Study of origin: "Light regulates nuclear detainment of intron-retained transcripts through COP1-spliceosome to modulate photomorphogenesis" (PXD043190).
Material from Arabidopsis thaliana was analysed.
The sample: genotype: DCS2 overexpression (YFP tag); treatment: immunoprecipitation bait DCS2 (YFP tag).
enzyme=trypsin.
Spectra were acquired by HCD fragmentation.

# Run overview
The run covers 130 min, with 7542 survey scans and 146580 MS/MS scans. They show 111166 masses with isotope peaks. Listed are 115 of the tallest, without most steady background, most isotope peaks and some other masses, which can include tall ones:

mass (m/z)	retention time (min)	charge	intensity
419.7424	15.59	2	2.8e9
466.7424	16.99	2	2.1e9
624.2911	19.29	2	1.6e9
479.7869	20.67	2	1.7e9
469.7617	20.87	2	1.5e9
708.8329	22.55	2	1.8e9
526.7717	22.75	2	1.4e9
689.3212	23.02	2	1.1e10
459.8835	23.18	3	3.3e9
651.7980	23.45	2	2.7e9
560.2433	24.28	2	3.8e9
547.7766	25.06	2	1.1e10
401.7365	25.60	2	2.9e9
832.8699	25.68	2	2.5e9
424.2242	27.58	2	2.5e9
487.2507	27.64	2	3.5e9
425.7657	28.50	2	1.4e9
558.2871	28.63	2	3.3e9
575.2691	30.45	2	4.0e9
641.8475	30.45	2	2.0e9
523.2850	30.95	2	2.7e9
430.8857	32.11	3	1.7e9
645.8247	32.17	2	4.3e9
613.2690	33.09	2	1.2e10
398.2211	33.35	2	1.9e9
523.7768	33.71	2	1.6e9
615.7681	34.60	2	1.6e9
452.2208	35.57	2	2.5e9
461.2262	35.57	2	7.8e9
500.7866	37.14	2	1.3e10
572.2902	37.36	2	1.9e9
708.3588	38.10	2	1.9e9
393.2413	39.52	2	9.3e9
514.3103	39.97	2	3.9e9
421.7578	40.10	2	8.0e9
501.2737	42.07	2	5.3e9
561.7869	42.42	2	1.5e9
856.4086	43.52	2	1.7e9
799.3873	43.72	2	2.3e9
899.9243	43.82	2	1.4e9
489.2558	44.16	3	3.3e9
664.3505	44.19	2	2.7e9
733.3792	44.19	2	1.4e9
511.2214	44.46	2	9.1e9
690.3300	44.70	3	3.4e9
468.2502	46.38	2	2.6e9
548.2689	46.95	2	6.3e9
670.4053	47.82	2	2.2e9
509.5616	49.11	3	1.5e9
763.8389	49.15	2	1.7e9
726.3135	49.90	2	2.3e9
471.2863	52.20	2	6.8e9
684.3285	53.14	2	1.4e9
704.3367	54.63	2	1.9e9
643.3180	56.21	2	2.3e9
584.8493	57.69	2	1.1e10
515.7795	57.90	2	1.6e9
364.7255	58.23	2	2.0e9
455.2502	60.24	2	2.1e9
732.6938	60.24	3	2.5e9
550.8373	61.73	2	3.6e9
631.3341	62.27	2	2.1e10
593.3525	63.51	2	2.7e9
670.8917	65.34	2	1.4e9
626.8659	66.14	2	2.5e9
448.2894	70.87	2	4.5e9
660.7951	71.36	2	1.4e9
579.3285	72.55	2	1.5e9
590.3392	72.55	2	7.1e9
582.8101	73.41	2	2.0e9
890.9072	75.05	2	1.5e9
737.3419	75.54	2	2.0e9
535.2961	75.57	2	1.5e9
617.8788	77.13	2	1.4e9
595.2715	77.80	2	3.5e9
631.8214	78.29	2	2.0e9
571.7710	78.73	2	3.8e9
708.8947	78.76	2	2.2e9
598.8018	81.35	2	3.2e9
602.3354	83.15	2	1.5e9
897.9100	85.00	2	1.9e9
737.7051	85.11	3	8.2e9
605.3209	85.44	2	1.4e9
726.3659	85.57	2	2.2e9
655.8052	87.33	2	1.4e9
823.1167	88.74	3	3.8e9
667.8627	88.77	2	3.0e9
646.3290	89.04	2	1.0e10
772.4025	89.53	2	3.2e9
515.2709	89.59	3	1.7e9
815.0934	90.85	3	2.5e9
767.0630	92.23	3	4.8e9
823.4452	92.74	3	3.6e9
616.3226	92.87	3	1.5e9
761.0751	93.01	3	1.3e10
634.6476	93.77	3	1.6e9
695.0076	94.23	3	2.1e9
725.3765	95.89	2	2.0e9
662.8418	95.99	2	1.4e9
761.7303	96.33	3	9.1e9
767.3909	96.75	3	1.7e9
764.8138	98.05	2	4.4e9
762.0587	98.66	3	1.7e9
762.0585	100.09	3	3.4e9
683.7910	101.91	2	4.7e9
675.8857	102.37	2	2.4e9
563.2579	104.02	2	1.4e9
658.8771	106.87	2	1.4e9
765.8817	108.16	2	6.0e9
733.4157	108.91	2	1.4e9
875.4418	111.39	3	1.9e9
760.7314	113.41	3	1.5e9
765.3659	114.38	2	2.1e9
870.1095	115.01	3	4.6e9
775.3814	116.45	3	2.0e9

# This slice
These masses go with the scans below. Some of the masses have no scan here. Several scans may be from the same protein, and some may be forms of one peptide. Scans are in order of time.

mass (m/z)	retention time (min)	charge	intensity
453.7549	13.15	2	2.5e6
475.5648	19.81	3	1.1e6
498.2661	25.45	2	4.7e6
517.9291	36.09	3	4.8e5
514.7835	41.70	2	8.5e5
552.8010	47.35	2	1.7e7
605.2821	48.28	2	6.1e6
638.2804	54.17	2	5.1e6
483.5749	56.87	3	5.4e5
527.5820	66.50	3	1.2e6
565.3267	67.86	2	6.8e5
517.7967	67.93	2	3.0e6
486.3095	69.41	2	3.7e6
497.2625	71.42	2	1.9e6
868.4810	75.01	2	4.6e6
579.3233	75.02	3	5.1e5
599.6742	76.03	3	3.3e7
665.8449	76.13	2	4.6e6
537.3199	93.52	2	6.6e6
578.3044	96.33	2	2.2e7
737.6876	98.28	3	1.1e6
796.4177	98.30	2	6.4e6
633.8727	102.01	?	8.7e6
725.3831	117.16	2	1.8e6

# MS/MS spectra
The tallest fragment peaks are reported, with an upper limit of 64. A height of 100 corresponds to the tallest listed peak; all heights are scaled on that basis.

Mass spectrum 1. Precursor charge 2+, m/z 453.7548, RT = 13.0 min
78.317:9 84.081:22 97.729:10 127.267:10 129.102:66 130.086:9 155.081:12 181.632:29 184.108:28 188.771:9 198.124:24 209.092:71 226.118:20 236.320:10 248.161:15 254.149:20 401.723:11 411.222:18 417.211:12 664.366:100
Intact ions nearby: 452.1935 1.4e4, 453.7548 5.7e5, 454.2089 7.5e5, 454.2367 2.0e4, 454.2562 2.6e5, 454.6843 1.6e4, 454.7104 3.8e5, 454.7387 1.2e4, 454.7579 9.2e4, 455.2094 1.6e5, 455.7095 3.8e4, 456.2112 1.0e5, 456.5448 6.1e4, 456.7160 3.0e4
Assigned peaks: none
Top hit: unknown

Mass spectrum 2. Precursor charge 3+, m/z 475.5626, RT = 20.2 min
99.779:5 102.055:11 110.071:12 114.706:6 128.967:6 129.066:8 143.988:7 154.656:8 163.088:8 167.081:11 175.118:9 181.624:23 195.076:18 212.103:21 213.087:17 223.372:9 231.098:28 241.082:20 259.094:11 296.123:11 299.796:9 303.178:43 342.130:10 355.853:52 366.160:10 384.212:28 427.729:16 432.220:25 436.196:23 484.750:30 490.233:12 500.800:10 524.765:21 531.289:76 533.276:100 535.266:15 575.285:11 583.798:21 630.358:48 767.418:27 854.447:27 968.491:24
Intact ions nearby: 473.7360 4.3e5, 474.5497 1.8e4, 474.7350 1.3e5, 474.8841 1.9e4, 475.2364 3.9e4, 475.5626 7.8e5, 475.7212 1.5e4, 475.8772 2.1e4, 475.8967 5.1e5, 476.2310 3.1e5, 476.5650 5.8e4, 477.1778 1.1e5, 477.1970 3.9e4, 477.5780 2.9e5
Assigned peaks:
175.118 y1 +R
303.178 y2 +Q
432.220 y3 +E
531.289 y4 +V
630.358 y5 +V
767.418 y6 +H
384.212 y6 2+
854.447 y7 +S
427.729 y7 2+
968.491 y8 +N
484.750 y8 2+
533.276 y9 2+ +P
355.853 y9 3+
583.798 y10 2+ +T
259.094 b2 +EE
524.765 y9-NH3 2+
575.285 y10-NH3 2+
241.082 b2-H2O
342.130 b3-H2O
102.055 a1
231.098 a2
212.103 internal-PN
436.196 internal-PNSH
535.266 internal-PNSHV
110.071 Imm-H
Top hit: EETPNSHVVEQR (0.99)

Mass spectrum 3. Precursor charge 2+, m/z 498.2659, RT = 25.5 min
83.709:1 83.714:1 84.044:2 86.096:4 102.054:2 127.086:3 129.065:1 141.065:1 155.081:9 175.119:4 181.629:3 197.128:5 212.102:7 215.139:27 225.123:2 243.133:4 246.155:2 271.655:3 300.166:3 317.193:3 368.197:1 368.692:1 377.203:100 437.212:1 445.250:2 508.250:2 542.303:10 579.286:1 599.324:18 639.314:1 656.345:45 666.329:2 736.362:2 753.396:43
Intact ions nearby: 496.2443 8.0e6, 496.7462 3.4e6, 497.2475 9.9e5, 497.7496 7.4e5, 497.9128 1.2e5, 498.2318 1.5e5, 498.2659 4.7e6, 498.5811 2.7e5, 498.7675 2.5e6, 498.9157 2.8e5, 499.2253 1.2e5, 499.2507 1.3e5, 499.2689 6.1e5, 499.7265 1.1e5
Assigned peaks:
175.119 y1 +R
246.155 y2 +A
317.193 y3 +A
445.250 y4 +Q
542.303 y5 +P
271.655 y5 2+
599.324 y6 +G
300.166 y6 2+
656.345 y7 +G
753.396 y8 +P
377.203 y8 2+
243.133 b2 +EL
639.314 y7-NH3
368.692 y8-NH3 2+
225.123 b2-H2O
102.054 a1
215.139 a2
127.086 internal-PG-CO
155.081 internal-PG
212.102 internal-PGG
437.212 internal-PGGPQ
508.250 internal-PGGPQA
84.044 Imm-E-H2O
86.096 Imm-L/I
Top hit: ELPGGPQAAR (0.99)

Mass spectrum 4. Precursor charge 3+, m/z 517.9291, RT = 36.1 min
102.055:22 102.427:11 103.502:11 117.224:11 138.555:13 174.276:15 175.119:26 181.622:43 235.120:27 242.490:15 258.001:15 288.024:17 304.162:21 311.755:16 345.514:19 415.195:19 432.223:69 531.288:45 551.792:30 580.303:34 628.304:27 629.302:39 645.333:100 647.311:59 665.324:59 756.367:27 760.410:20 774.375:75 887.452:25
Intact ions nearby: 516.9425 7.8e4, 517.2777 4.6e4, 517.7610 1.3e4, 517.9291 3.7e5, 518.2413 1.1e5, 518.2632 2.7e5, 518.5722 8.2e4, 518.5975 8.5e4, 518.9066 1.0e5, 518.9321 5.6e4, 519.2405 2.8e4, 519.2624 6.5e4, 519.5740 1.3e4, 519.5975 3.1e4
Assigned peaks:
175.119 y1 +R
304.162 y2 +E
432.223 y3 +Q
531.288 y4 +V
645.333 y5 +N
774.375 y6 +E
887.452 y7 +L
235.120 b2 +HP
665.324 b6
415.195 y3-NH3
628.304 y5-NH3
756.367 y6-H2O
647.311 b6-H2O
760.410 b7-H2O
102.055 Imm-E
Top hit: HPVETTLENVQER (0.99)

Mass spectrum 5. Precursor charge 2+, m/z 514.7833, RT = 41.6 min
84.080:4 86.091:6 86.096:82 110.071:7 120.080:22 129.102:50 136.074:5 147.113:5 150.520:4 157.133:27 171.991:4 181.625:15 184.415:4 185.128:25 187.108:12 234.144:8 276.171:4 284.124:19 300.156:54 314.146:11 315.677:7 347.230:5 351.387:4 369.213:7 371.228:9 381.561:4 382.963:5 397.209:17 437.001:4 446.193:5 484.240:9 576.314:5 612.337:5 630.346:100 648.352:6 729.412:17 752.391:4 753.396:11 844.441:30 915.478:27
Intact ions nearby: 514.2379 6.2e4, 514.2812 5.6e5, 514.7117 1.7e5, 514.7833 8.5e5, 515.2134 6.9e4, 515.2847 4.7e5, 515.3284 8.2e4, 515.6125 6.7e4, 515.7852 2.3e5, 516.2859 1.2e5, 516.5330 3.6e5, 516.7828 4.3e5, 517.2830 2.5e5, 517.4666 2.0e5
Assigned peaks:
147.113 y1 +K
234.144 y2 +S
347.230 y3 +I
630.346 y6 +PGE
315.677 y6 2+
729.412 y7 +V
844.441 y8 +D
915.478 y9 +A
185.128 b2 +IA
300.156 b3 +D
129.102 y1-H2O
612.337 y6-H2O
157.133 a2
284.124 internal-PGE
397.209 internal-PGEI
484.240 internal-PGEIS
84.080 Imm-K-NH3
86.096 Imm-L/I
Top hit: IADVPGEISK (0.99)

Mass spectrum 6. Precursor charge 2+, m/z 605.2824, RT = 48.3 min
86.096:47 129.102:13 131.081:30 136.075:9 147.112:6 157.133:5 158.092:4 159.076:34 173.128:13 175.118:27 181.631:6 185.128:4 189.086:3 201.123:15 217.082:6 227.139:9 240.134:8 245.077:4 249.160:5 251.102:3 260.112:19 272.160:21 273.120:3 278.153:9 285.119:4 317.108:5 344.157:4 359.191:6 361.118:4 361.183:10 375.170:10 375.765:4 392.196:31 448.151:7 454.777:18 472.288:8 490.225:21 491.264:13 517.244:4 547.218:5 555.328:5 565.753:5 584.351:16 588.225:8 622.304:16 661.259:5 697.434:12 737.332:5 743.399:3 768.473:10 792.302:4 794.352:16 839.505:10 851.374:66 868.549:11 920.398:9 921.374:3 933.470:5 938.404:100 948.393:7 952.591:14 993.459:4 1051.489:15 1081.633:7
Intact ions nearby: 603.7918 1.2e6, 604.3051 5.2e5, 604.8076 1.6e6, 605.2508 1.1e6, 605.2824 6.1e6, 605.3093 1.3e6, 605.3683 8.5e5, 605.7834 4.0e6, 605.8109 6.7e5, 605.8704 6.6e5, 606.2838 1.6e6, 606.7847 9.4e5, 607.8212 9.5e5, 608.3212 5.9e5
Assigned peaks:
147.112 y1 +K
278.153 y2 +M
392.196 y3 +N
491.264 y4 +V
622.304 y5 +M
737.332 y6 +D
794.352 y7 +G
851.374 y8 +G
938.404 y9 +S
1051.489 y10 +L
159.076 b2 +SA
272.160 b3 +L
359.191 b4 +S
129.102 y1-H2O
375.170 y3-NH3
920.398 y9-H2O
921.374 y9-NH3
517.244 y10-H2O 2+
131.081 a2
157.133 internal-AL-CO
173.128 internal-LS-CO
185.128 internal-AL
201.123 internal-LS
317.108 internal-SGGD
361.118 internal-GGDM
86.096 Imm-L/I
Top hit: SALSGGDMVNMK (0.99)
Looks chimeric with: KELAAIGPALAR [z=2] - y1 175.118, y6 584.351, y7 697.434, y8 768.473, y9 839.505, y10 952.591, y11 1081.633

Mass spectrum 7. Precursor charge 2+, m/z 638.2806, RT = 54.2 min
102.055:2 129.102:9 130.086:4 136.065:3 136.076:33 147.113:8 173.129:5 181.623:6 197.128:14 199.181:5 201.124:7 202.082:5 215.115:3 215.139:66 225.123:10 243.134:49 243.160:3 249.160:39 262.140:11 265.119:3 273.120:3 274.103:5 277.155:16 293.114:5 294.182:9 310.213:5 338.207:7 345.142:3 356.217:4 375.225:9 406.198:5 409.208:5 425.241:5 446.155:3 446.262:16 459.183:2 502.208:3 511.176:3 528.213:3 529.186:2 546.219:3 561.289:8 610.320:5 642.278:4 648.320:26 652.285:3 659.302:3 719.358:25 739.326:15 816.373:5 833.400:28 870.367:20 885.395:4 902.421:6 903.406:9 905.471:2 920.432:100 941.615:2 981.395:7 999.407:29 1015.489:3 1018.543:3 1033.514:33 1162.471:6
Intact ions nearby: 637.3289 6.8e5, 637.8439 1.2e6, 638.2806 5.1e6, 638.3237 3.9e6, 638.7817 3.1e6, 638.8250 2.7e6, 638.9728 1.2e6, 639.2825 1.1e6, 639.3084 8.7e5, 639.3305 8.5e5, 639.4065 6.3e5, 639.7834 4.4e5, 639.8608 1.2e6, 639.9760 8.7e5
Assigned peaks:
147.113 y1 +K
294.182 y2 +F
409.208 y3 +D
739.326 y6 +SNE
870.367 y7 +M
999.407 y8 +E
1162.471 y9 +Y
277.155 b2 +LY
406.198 b3 +E
129.102 y1-H2O
130.086 y1-NH3
981.395 y8-H2O
249.160 a2
446.155 internal-SNED
102.055 Imm-E
136.076 Imm-Y
Top hit: LYEMSNEDFK (0.99)

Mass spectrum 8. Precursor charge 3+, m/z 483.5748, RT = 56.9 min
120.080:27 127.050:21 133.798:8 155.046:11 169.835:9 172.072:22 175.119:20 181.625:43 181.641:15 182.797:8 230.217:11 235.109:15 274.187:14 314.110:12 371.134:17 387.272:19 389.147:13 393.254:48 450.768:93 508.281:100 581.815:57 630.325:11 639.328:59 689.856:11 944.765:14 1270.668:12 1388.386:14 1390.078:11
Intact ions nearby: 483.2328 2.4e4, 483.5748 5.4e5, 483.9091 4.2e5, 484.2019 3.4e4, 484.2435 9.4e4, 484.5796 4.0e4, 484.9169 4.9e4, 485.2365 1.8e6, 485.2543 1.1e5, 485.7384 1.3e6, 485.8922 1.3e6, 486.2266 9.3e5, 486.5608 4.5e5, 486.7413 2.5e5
Assigned peaks:
175.119 y1 +R
274.187 y2 +V
387.272 y3 +I
393.254 y6 2+ +REL
450.768 y7 2+ +D
508.281 y8 2+ +D
581.815 y9 2+ +F
639.328 y10 2+ +D
172.072 b2 +GN
630.325 y10-H2O 2+
155.046 b2-NH3
120.080 Imm-F
Top hit: GNDFDDRELIVR (0.99)

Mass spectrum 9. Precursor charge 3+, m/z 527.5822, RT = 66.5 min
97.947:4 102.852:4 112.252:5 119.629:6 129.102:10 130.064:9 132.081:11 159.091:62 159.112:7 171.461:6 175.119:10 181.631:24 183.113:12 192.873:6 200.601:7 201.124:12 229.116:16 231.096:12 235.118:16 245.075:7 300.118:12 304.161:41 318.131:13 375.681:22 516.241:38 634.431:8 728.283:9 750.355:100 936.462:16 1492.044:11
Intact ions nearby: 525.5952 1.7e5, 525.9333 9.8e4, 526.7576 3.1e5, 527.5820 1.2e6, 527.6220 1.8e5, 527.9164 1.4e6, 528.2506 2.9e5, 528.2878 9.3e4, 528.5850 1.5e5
Assigned peaks:
175.119 y1 +R
304.161 y2 +E
750.355 y6
375.681 y6 2+
936.462 y8 +SV
229.116 b2 +LD
516.241 b4 +WT
201.124 a2
231.096 internal-TE
235.118 internal-PH
300.118 internal-TES-H2O
318.131 internal-TES
159.091 Imm-W
Top hit: LDWTESVPHPDER (0.95)

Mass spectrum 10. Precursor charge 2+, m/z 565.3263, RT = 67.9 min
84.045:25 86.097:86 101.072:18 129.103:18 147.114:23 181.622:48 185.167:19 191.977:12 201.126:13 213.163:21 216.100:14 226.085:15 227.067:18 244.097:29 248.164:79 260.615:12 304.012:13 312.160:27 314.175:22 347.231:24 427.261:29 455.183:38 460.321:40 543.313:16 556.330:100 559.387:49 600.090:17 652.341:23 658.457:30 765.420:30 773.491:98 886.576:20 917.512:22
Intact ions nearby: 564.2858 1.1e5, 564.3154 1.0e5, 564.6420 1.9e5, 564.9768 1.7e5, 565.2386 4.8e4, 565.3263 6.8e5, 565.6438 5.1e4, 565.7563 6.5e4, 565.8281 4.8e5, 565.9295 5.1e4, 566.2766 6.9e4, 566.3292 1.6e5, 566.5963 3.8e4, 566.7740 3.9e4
Assigned peaks:
147.114 y1 +K
248.164 y2 +T
347.231 y3 +V
460.321 y4 +L
559.387 y5 +V
658.457 y6 +V
773.491 y7 +D
886.576 y8 +I
244.097 b2 +QD
129.103 y1-H2O
226.085 b2-H2O
227.067 b2-NH3
455.183 b4-NH3
652.341 b6-H2O
765.420 b7-H2O
101.072 a1
216.100 a2
556.330 precursor-H2O 2+
185.167 internal-VL-CO
201.126 internal-VT
213.163 internal-VL
314.175 internal-DVV
427.261 internal-IDVV
84.045 Imm-Q-NH3
86.097 Imm-L/I
Top hit: QDIDVVLVTK (0.99)

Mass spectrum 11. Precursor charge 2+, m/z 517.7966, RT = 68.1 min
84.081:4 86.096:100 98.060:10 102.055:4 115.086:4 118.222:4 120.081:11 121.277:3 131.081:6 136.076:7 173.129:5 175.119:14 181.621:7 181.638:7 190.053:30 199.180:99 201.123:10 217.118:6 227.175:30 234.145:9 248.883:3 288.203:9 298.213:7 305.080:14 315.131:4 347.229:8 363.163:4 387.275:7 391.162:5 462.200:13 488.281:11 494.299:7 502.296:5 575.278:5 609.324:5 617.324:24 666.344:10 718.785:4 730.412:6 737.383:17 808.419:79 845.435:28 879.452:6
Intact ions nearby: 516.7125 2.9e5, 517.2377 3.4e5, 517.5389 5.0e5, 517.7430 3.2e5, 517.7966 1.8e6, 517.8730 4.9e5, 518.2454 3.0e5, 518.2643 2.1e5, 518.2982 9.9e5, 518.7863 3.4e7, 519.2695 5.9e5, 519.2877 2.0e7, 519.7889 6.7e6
Assigned peaks:
234.145 y2 +SK
347.229 y3 +I
494.299 y4 +F
609.324 y5 +D
666.344 y6 +G
737.383 y7 +A
808.419 y8 +A
227.175 b2 +LI
298.213 b3 +A
217.118 y2-NH3
199.180 a2
173.129 internal-IS-CO
201.123 internal-IS
315.131 internal-AAGD
391.162 internal-AGDF
84.081 Imm-K-NH3
86.096 Imm-L/I
120.081 Imm-F
Top hit: LIAAGDFISK (0.99)

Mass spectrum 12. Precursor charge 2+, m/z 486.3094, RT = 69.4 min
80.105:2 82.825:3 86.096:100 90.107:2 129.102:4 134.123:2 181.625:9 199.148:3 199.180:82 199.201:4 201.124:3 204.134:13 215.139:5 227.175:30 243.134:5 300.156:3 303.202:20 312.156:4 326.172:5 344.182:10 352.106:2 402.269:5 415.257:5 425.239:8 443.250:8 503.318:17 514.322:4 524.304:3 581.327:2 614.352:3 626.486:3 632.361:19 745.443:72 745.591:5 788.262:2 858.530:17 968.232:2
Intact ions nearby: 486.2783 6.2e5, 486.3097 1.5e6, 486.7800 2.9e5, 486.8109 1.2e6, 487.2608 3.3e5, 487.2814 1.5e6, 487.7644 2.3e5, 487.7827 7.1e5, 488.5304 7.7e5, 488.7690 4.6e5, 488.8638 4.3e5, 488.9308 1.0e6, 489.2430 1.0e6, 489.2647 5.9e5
Assigned peaks:
204.134 y2 +GK
303.202 y3 +V
402.269 y4 +V
503.318 y5 +T
632.361 y6 +E
745.443 y7 +L
858.530 y8 +L
227.175 b2 +IL
129.102 y1-H2O
614.352 y6-H2O
199.180 a2
201.124 internal-TV
215.139 internal-LE-CO
243.134 internal-LE
326.172 internal-LET-H2O
344.182 internal-LET
443.250 internal-LETV
86.096 Imm-L/I
Top hit: ILLETVVGK (0.99)

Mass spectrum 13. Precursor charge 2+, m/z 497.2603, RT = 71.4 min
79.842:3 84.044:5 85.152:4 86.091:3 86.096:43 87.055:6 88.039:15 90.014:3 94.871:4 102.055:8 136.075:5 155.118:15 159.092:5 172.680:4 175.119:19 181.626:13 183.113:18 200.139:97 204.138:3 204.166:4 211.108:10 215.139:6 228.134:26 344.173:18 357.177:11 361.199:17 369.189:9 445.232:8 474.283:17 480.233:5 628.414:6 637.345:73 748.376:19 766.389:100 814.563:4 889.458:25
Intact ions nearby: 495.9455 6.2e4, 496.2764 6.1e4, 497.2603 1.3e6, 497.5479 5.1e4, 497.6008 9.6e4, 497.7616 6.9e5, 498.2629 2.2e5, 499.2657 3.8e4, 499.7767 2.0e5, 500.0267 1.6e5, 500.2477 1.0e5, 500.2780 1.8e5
Assigned peaks:
175.119 y1 +R
361.199 y2 +W
474.283 y3 +I
637.345 y4 +Y
766.389 y5 +E
228.134 b2 +NL
357.177 b3 +E
344.173 y2-NH3
748.376 y5-H2O
211.108 b2-NH3
87.055 a1
200.139 a2
84.044 Imm-E-H2O
86.096 Imm-L/I
102.055 Imm-E
136.075 Imm-Y
159.092 Imm-W
Top hit: NLEYIWR (0.99)

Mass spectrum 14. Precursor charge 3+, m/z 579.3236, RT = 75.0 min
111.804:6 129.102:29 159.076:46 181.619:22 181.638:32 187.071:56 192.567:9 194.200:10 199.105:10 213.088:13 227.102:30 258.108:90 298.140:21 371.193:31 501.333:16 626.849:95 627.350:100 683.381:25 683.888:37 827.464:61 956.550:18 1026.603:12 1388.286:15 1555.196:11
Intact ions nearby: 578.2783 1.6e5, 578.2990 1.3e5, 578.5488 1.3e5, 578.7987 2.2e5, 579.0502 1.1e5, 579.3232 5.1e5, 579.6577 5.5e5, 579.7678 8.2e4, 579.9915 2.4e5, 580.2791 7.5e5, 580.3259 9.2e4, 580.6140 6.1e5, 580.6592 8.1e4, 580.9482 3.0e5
Assigned peaks:
501.333 y4
827.464 y7 +PND
1026.603 y9 +AK
626.849 y11 2+ +PE
683.381 y12 2+ +L
187.071 b2 +DA
258.108 b3 +A
371.193 b4 +L
129.102 y1-H2O
159.076 a2
227.102 internal-PE
298.140 internal-PEA
627.350 y11 2+ isotope
683.888 y12 2+ isotope
Top hit: DAALLPEAKPNDLQIK (0.90)

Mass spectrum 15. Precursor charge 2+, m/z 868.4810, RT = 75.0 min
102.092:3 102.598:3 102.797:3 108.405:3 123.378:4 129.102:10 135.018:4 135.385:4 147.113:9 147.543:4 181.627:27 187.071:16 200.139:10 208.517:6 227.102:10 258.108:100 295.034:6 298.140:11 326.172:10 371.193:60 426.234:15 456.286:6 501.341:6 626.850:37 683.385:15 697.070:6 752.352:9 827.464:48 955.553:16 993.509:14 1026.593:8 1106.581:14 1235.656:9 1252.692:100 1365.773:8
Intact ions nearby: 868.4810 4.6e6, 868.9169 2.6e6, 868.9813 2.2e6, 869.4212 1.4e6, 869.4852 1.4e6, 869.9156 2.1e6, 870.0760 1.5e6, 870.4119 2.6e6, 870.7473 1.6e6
Same neutral mass as scan 14, at another charge and at about the same time. Shared peaks include scan 14's b2, b3, b4, y4, y7, y9, y11 2+ and y12 2+.
Assigned peaks:
147.113 y1 +K
501.341 y4 +LQI
827.464 y7 +PND
955.553 y8 +K
1026.593 y9 +A
1252.692 y11 +PE
626.850 y11 2+
1365.773 y12 +L
683.385 y12 2+
187.071 b2 +DA
258.108 b3 +A
371.193 b4 +L
129.102 y1-H2O
1235.656 y11-NH3
200.139 internal-AK
227.102 internal-PE
298.140 internal-PEA
426.234 internal-PEAK
Top hit: DAALLPEAKPNDLQIK (0.99)

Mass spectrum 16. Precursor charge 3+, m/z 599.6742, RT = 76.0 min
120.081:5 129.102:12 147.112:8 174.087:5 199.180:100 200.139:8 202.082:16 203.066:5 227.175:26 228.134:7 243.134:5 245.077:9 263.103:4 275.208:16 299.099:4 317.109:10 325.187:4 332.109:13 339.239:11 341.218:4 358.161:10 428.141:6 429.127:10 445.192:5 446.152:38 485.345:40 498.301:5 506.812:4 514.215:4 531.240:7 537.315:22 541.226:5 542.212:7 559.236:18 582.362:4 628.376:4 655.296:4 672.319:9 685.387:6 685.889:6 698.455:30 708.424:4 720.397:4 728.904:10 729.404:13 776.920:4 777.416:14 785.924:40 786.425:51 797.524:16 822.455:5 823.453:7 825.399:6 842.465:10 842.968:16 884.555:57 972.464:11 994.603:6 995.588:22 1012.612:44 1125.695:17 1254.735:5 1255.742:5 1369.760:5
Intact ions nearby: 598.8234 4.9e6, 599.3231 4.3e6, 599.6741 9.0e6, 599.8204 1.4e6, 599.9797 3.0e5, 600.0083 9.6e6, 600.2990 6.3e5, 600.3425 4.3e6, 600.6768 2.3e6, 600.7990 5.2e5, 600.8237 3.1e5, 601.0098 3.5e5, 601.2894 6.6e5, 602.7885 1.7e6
Assigned peaks:
147.112 y1 +K
275.208 y2 +K
485.345 y4 +PI
698.455 y6 +VN
797.524 y7 +V
884.555 y8 +S
1012.612 y9 +Q
506.812 y9 2+
1125.695 y10 +I
1254.735 y11 +E
1369.760 y12 +D
685.387 y12 2+
728.904 y13 2+ +S
785.924 y14 2+ +N
842.465 y15 2+ +I
227.175 b2 +II
341.218 b3 +N
672.319 b6 +SDE
129.102 y1-H2O
582.362 y5-NH3
994.603 y9-H2O
995.588 y9-NH3
498.301 y9-NH3 2+
720.397 y13-NH3 2+
776.920 y14-H2O 2+
777.416 y14-NH3 2+
655.296 b6-NH3
199.180 a2
174.087 internal-NS-CO
200.139 internal-IN-CO
202.082 internal-NS
203.066 internal-SD
228.134 internal-IN
243.134 internal-EI
245.077 internal-DE
299.099 internal-NSD-H2O
317.109 internal-NSD
325.187 internal-NPI
332.109 internal-SDE
339.239 internal-PIK
358.161 internal-DEI
445.192 internal-SDEI
446.152 internal-NSDE
685.889 y12 2+ isotope
729.404 y13 2+ isotope
786.425 y14 2+ isotope
842.968 y15 2+ isotope
1255.742 y11 isotope
Top hit: IINSDEIQSVVNPIKK (0.99)

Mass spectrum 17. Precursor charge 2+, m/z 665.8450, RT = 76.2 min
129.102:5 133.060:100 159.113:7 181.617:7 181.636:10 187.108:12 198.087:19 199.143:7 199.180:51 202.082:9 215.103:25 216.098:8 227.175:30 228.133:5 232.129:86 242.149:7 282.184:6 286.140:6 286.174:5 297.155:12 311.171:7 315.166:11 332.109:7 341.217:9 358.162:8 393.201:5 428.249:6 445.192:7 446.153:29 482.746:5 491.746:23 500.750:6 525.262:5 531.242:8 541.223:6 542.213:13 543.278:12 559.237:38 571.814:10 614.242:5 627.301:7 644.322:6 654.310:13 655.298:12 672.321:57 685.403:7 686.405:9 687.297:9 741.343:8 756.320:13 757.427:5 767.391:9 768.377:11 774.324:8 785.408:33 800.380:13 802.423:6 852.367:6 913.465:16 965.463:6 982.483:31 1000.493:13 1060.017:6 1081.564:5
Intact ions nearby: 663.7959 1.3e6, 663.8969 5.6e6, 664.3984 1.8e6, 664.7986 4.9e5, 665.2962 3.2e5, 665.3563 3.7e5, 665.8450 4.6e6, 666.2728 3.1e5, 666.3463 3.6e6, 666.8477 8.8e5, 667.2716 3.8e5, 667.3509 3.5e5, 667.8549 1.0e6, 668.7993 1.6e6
Relative to scan 16, this peptide measures about 466.33 Da lighter. The peaks in common include scan 16's b2, b3 and b6. Moved by the same mass: scan 16's y6 to 232.129 (y2 here).
Assigned peaks:
133.060 y1 +N
232.129 y2 +V
227.175 b2 +II
341.217 b3 +N
428.249 b4 +S
543.278 b5 +D
672.321 b6 +E
785.408 b7 +I
913.465 b8 +Q
1000.493 b9 +S
215.103 y2-NH3
525.262 b5-H2O
654.310 b6-H2O
655.298 b6-NH3
767.391 b7-H2O
768.377 b7-NH3
982.483 b9-H2O
1081.564 b10-H2O
199.180 a2
644.322 a6
159.113 internal-SV-CO
187.108 internal-SV
198.087 internal-QS-H2O
199.143 internal-VV
202.082 internal-NS
216.098 internal-QS
228.133 internal-IN
242.149 internal-IQ
286.174 internal-SVV
297.155 internal-INS-H2O
315.166 internal-INS
332.109 internal-SDE
358.162 internal-DEI
445.192 internal-SDEI
446.153 internal-NSDE
Top hit: IINSDEIQSVVN (0.99)

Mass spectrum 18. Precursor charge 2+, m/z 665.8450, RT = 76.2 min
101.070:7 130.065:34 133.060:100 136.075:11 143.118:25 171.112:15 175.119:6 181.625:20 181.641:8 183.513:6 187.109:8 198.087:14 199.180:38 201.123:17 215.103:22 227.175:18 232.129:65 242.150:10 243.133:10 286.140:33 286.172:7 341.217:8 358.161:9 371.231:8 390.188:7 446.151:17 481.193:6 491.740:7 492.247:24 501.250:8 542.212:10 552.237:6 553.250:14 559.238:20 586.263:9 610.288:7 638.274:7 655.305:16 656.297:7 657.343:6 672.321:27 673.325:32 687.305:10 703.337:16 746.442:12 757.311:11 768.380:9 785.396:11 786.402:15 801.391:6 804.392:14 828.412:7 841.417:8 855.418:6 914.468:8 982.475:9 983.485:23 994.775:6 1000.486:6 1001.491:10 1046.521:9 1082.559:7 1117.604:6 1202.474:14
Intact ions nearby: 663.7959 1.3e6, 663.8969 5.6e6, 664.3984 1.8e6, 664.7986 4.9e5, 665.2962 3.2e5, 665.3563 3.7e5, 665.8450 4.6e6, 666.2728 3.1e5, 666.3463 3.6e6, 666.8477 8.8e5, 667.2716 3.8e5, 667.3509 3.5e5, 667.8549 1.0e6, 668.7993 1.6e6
The same precursor as scan 17 and at about the same time. Recurring here: scan 17's b2, b3, b6, b7, b9, y1 and y2.
Assigned peaks:
133.060 y1 +N
232.129 y2 +V
227.175 b2 +II
341.217 b3 +N
672.321 b6 +SDE
785.396 b7 +I
1000.486 b9 +QS
215.103 y2-NH3
768.380 b7-NH3
982.475 b9-H2O
199.180 a2
358.161 internal-DEI
446.151 internal-NSDE
101.070 Imm-Q
Top hit: IINSDEIQSVVN (0.99)

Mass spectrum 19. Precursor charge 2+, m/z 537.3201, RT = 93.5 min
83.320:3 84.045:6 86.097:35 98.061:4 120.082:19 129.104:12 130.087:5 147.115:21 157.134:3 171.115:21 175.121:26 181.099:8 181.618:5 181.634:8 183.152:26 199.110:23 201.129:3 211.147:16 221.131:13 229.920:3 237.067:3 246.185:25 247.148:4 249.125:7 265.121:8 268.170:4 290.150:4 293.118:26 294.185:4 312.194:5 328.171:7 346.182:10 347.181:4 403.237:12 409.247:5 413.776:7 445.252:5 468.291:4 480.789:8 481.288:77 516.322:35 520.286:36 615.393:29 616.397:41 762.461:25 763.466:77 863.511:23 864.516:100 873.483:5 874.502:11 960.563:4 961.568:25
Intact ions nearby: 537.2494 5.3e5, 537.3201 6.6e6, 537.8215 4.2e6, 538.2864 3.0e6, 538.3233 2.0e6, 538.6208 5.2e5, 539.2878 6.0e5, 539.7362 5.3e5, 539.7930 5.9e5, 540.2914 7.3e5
Assigned peaks:
175.121 y1 +R
290.150 y2 +D
403.237 y3 +I
516.322 y4 +L
615.393 y5 +V
762.461 y6 +F
863.511 y7 +T
960.563 y8 +P
480.789 y8 2+
211.147 b2 +LP
312.194 b3 +T
294.185 b3-H2O
183.152 a2
328.171 internal-PTF-H2O
346.182 internal-PTF
445.252 internal-PTFV
86.097 Imm-L/I
120.082 Imm-F
Top hit: LPTFVLIDR (0.99)

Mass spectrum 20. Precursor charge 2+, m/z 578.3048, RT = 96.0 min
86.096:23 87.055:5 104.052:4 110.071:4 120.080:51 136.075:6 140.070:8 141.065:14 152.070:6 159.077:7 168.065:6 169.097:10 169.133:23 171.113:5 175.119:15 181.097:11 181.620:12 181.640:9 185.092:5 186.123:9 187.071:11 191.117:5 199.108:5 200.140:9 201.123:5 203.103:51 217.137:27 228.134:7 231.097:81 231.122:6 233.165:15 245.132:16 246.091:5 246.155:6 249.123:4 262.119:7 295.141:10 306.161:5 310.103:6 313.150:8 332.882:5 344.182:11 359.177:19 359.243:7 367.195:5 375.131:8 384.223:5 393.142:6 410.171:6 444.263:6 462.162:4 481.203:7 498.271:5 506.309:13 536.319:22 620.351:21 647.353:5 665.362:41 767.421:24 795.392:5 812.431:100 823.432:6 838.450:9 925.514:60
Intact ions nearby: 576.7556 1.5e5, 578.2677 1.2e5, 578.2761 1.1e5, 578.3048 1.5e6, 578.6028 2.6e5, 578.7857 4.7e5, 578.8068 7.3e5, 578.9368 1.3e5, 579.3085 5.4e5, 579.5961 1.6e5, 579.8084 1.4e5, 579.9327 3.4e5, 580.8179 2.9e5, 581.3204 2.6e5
Assigned peaks:
175.119 y1 +R
536.319 y4 +TFL
665.362 y5 +E
812.431 y6 +F
925.514 y7 +I
231.097 b2 +TE
344.182 b3 +I
647.353 y5-H2O
203.103 a2
249.123 internal-TF
86.096 Imm-L/I
120.080 Imm-F
Top hit: TEIFETFLR (0.99)

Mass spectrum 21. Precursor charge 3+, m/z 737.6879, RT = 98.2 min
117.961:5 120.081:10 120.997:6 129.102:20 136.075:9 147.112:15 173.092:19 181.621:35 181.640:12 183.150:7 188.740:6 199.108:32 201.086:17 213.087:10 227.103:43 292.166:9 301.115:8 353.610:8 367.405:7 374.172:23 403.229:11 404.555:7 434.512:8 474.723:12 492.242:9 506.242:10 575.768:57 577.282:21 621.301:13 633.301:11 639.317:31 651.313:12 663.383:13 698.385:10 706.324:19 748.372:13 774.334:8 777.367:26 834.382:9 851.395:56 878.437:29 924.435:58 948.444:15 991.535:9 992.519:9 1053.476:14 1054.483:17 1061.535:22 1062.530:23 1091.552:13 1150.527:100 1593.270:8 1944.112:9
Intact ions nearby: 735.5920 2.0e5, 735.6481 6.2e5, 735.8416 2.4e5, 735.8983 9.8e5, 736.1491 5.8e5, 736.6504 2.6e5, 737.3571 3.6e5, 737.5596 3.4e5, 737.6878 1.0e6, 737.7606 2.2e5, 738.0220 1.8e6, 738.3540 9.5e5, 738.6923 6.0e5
Assigned peaks:
147.112 y1 +K
506.242 y4 +ETE
577.282 y5 +A
706.324 y6 +E
777.367 y7 +A
924.435 y8 +F
1053.476 y9 +E
1150.527 y10 +P
575.768 y10 2+
201.086 b2 +AE
492.242 b4 +YK
639.317 b5 +F
851.395 b7 +PD
948.444 b8 +P
474.723 b8 2+
1061.535 b9 +I
129.102 y1-H2O
621.301 b5-H2O
834.382 b7-NH3
173.092 a2
199.108 internal-PE-CO
213.087 internal-PD
227.103 internal-PE
292.166 internal-YK
374.172 internal-PEF
120.081 Imm-F
136.075 Imm-Y
1054.483 y9 isotope
1062.530 b9 isotope
Top hit: AEYKFPDPIPEFAEAETEK (0.99)

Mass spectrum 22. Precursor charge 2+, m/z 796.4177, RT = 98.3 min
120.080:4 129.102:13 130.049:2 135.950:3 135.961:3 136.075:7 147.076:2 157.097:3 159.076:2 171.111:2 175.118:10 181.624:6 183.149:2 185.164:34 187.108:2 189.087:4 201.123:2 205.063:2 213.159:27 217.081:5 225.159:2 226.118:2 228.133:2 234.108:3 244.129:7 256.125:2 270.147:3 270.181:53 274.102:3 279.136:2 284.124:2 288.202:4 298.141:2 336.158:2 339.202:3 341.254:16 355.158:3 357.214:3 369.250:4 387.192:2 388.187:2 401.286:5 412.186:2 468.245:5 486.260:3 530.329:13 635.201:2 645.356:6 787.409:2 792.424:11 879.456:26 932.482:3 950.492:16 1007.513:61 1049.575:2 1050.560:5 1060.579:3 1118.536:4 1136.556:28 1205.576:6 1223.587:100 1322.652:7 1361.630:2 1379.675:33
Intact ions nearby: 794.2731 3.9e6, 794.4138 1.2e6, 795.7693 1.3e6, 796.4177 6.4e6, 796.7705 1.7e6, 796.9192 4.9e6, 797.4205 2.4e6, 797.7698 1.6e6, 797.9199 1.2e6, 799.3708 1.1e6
Assigned peaks:
175.118 y1 +R
288.202 y2 +L
401.286 y3 +I
530.329 y4 +E
645.356 y5 +D
792.424 y6 +F
879.456 y7 +S
950.492 y8 +A
1007.513 y9 +G
1136.556 y10 +E
1223.587 y11 +S
1322.652 y12 +V
1379.675 y13 +G
213.159 b2 +VL
270.181 b3 +G
369.250 b4 +V
932.482 y8-H2O
1118.536 y10-H2O
1205.576 y11-H2O
185.164 a2
341.254 a4
787.409 precursor-H2O 2+
129.102 internal-GV-CO
157.097 internal-GV
159.076 internal-AS
171.111 internal-LG
187.108 internal-VS
189.087 internal-SE-CO
217.081 internal-SE
226.118 internal-GVS-H2O
244.129 internal-GVS
274.102 internal-SEG
357.214 internal-LGVS
120.080 Imm-F
Top hit: VLGVSEGASFDEILR (0.99)

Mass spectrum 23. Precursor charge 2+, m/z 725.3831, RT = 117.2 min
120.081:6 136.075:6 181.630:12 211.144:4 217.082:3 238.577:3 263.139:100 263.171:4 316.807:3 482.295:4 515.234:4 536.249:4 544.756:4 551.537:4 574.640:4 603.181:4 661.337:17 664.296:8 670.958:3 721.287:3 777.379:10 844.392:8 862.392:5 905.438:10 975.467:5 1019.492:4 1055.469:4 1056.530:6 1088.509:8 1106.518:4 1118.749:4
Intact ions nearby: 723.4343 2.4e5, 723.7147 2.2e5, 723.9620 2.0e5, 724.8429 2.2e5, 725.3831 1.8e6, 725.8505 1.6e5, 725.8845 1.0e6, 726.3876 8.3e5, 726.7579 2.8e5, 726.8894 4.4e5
Assigned peaks:
263.139 y2 +PF
217.082 b2 +SE
862.392 b9
975.467 b10 +L
844.392 b9-H2O
1056.530 b11-H2O
211.144 internal-IP
482.295 internal-PGTLL
120.081 Imm-F
136.075 Imm-Y
Top hit: SEYGGPGTLLVIPF (0.80)

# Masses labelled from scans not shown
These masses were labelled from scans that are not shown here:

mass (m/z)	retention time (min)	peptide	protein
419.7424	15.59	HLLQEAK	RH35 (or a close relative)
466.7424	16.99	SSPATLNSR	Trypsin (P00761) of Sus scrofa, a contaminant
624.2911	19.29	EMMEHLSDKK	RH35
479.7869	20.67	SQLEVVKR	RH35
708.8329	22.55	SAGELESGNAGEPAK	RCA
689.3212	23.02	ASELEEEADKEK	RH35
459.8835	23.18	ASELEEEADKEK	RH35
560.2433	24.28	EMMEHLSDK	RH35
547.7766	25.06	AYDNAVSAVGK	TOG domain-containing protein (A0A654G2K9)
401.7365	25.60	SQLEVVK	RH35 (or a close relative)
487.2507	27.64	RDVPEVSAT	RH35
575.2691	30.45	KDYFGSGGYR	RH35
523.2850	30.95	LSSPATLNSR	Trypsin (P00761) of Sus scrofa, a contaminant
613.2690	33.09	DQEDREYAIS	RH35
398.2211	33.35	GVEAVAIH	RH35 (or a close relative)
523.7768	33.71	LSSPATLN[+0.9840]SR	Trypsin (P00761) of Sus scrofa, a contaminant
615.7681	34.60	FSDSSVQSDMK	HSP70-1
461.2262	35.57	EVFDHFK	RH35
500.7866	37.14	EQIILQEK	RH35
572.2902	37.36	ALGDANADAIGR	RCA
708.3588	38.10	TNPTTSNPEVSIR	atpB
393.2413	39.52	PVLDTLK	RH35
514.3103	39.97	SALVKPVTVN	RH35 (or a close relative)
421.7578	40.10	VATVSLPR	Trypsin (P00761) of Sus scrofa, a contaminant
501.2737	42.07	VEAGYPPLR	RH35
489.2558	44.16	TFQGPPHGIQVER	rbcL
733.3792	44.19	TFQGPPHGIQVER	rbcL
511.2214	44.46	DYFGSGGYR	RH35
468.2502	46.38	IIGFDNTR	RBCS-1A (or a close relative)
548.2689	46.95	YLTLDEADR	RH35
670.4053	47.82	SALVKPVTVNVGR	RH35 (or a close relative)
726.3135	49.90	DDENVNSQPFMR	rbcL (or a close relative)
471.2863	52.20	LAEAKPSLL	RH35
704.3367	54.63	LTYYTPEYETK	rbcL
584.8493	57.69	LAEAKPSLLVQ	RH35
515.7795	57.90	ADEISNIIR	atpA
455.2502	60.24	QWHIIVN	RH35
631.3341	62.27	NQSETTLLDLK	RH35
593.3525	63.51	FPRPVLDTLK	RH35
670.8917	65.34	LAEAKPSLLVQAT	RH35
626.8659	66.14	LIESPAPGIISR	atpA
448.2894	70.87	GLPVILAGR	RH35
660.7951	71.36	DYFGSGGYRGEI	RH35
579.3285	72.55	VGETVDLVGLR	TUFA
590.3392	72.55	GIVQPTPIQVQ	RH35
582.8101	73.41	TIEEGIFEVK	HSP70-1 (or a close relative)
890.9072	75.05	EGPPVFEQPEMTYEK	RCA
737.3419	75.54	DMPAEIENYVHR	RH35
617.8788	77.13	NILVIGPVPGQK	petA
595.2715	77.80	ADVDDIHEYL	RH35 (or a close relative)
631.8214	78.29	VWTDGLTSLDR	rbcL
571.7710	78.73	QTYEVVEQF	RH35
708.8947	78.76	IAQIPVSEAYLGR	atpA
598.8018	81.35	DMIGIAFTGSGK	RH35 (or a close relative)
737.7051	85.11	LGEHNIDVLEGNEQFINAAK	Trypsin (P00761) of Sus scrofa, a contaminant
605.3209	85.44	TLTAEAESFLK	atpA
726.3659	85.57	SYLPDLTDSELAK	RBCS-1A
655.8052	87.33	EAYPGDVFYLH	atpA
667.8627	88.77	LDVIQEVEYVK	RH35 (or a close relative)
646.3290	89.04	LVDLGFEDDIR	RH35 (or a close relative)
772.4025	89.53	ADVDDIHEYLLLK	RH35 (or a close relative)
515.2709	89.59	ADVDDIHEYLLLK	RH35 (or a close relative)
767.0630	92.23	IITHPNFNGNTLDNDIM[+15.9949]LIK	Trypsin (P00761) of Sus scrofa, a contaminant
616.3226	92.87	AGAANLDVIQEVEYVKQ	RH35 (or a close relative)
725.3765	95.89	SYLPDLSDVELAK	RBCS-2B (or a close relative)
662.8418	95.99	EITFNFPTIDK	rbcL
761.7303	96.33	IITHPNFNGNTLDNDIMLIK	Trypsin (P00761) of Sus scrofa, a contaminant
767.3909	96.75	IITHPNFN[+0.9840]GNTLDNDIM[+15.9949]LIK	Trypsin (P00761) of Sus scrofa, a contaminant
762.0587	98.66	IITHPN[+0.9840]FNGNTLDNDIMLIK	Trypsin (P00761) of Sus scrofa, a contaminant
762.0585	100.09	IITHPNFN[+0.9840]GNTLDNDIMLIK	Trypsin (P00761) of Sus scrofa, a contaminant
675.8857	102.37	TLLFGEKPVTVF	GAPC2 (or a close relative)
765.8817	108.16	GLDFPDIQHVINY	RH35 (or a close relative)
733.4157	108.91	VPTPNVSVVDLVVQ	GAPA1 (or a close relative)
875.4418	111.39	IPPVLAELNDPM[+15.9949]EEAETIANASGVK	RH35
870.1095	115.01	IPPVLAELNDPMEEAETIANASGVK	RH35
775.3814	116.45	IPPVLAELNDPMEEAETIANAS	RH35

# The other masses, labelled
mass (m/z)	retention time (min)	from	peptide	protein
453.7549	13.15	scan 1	not assigned	-
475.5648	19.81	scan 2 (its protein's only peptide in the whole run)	EETPNSHVVEQR	Protein unc-50 homolog (A0A5S9WYI3) (rests on one peptide)
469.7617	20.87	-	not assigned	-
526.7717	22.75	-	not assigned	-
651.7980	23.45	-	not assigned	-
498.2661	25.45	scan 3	ELPGGPQAAR	PRIN2
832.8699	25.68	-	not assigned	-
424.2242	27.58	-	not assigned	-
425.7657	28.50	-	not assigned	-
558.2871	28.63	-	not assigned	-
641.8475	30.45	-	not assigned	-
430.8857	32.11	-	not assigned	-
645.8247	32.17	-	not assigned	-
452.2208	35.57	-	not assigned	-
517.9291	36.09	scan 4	HPVETTLENVQER	GMII
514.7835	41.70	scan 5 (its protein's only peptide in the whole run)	IADVPGEISK	F13G24.110 (rests on one peptide)
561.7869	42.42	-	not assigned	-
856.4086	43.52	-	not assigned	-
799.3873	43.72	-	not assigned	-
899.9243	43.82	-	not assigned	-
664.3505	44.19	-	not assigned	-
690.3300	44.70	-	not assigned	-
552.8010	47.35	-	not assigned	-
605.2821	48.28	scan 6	SALSGGDMVNMK	VSR1
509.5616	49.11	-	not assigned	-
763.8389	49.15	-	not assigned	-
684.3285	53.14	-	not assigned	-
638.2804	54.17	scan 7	LYEMSNEDFK	PXM16
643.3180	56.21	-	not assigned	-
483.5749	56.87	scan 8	GNDFDDRELIVR	GMII
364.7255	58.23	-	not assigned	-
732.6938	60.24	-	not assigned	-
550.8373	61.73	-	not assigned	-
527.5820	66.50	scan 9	LDWTESVPHPDER	VSR1
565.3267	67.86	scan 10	QDIDVVLVTK	NERD domain-containing protein (A0A5S9WS47)
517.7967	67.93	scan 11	LIAAGDFISK	HMGCL
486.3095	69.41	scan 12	ILLETVVGK	PXM16
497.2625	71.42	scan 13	NLEYIWR	GMII
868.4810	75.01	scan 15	DAALLPEAKPNDLQIK	Similarity to unknown protein (Q9LU52)
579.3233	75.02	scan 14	DAALLPEAKPNDLQIK	Similarity to unknown protein (Q9LU52)
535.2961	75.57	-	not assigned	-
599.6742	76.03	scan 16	IINSDEIQSVVNPIKK	RPL4A
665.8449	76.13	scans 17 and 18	IINSDEIQSVVN	RPL4A
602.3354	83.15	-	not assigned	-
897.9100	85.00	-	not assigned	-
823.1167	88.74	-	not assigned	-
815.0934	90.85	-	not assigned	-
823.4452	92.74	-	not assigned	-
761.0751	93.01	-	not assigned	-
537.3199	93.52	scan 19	LPTFVLIDR	VSR1
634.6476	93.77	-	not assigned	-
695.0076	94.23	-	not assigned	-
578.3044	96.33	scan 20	TEIFETFLR	PRIN2
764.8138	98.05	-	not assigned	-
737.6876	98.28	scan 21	AEYKFPDPIPEFAEAETEK	PRIN2
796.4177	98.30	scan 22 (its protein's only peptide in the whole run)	VLGVSEGASFDEILR	Protein CHAPERONE-LIKE PROTEIN OF POR1, chloroplastic (A0A654EUN3) (rests on one peptide)
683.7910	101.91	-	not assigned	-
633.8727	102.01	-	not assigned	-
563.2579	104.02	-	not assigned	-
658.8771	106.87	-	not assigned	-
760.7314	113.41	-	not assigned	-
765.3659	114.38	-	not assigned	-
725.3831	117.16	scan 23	SEYGGPGTLLVIPF (uncertain)	PRIN2, if the peptide is right

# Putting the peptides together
- Scans 3, 20 and 21: 3 peptides of Protein PLASTID REDOX INSENSITIVE 2, chloroplastic (PRIN2, Q9XIK0). These scans cover residues 71-89, 116-124 and 149-158 of its 179 residues. Scan 23 may belong here too.
- Scans 4, 8 and 13: 3 peptides of Alpha-mannosidase 2 (GMII, Q9LFR0). These scans cover residues 314-320, 375-387 and 873-884 of its 1173 residues.
- Scans 6, 9 and 19: 3 peptides of Vacuolar-sorting receptor 1 (VSR1, P93026). These scans cover residues 87-95 and 161-185 of its 623 residues.
- Scans 7 and 12: 2 peptides of Insulin-degrading enzyme-like 1, peroxisomal (PXM16, O22941). These scans cover residues 600-608 and 839-848 of its 970 residues.
- Scans 16, 17 and 18: 2 peptides of Large ribosomal subunit protein uL4z (RPL4A, Q9SF40). These scans cover residues 298-313 of its 406 residues.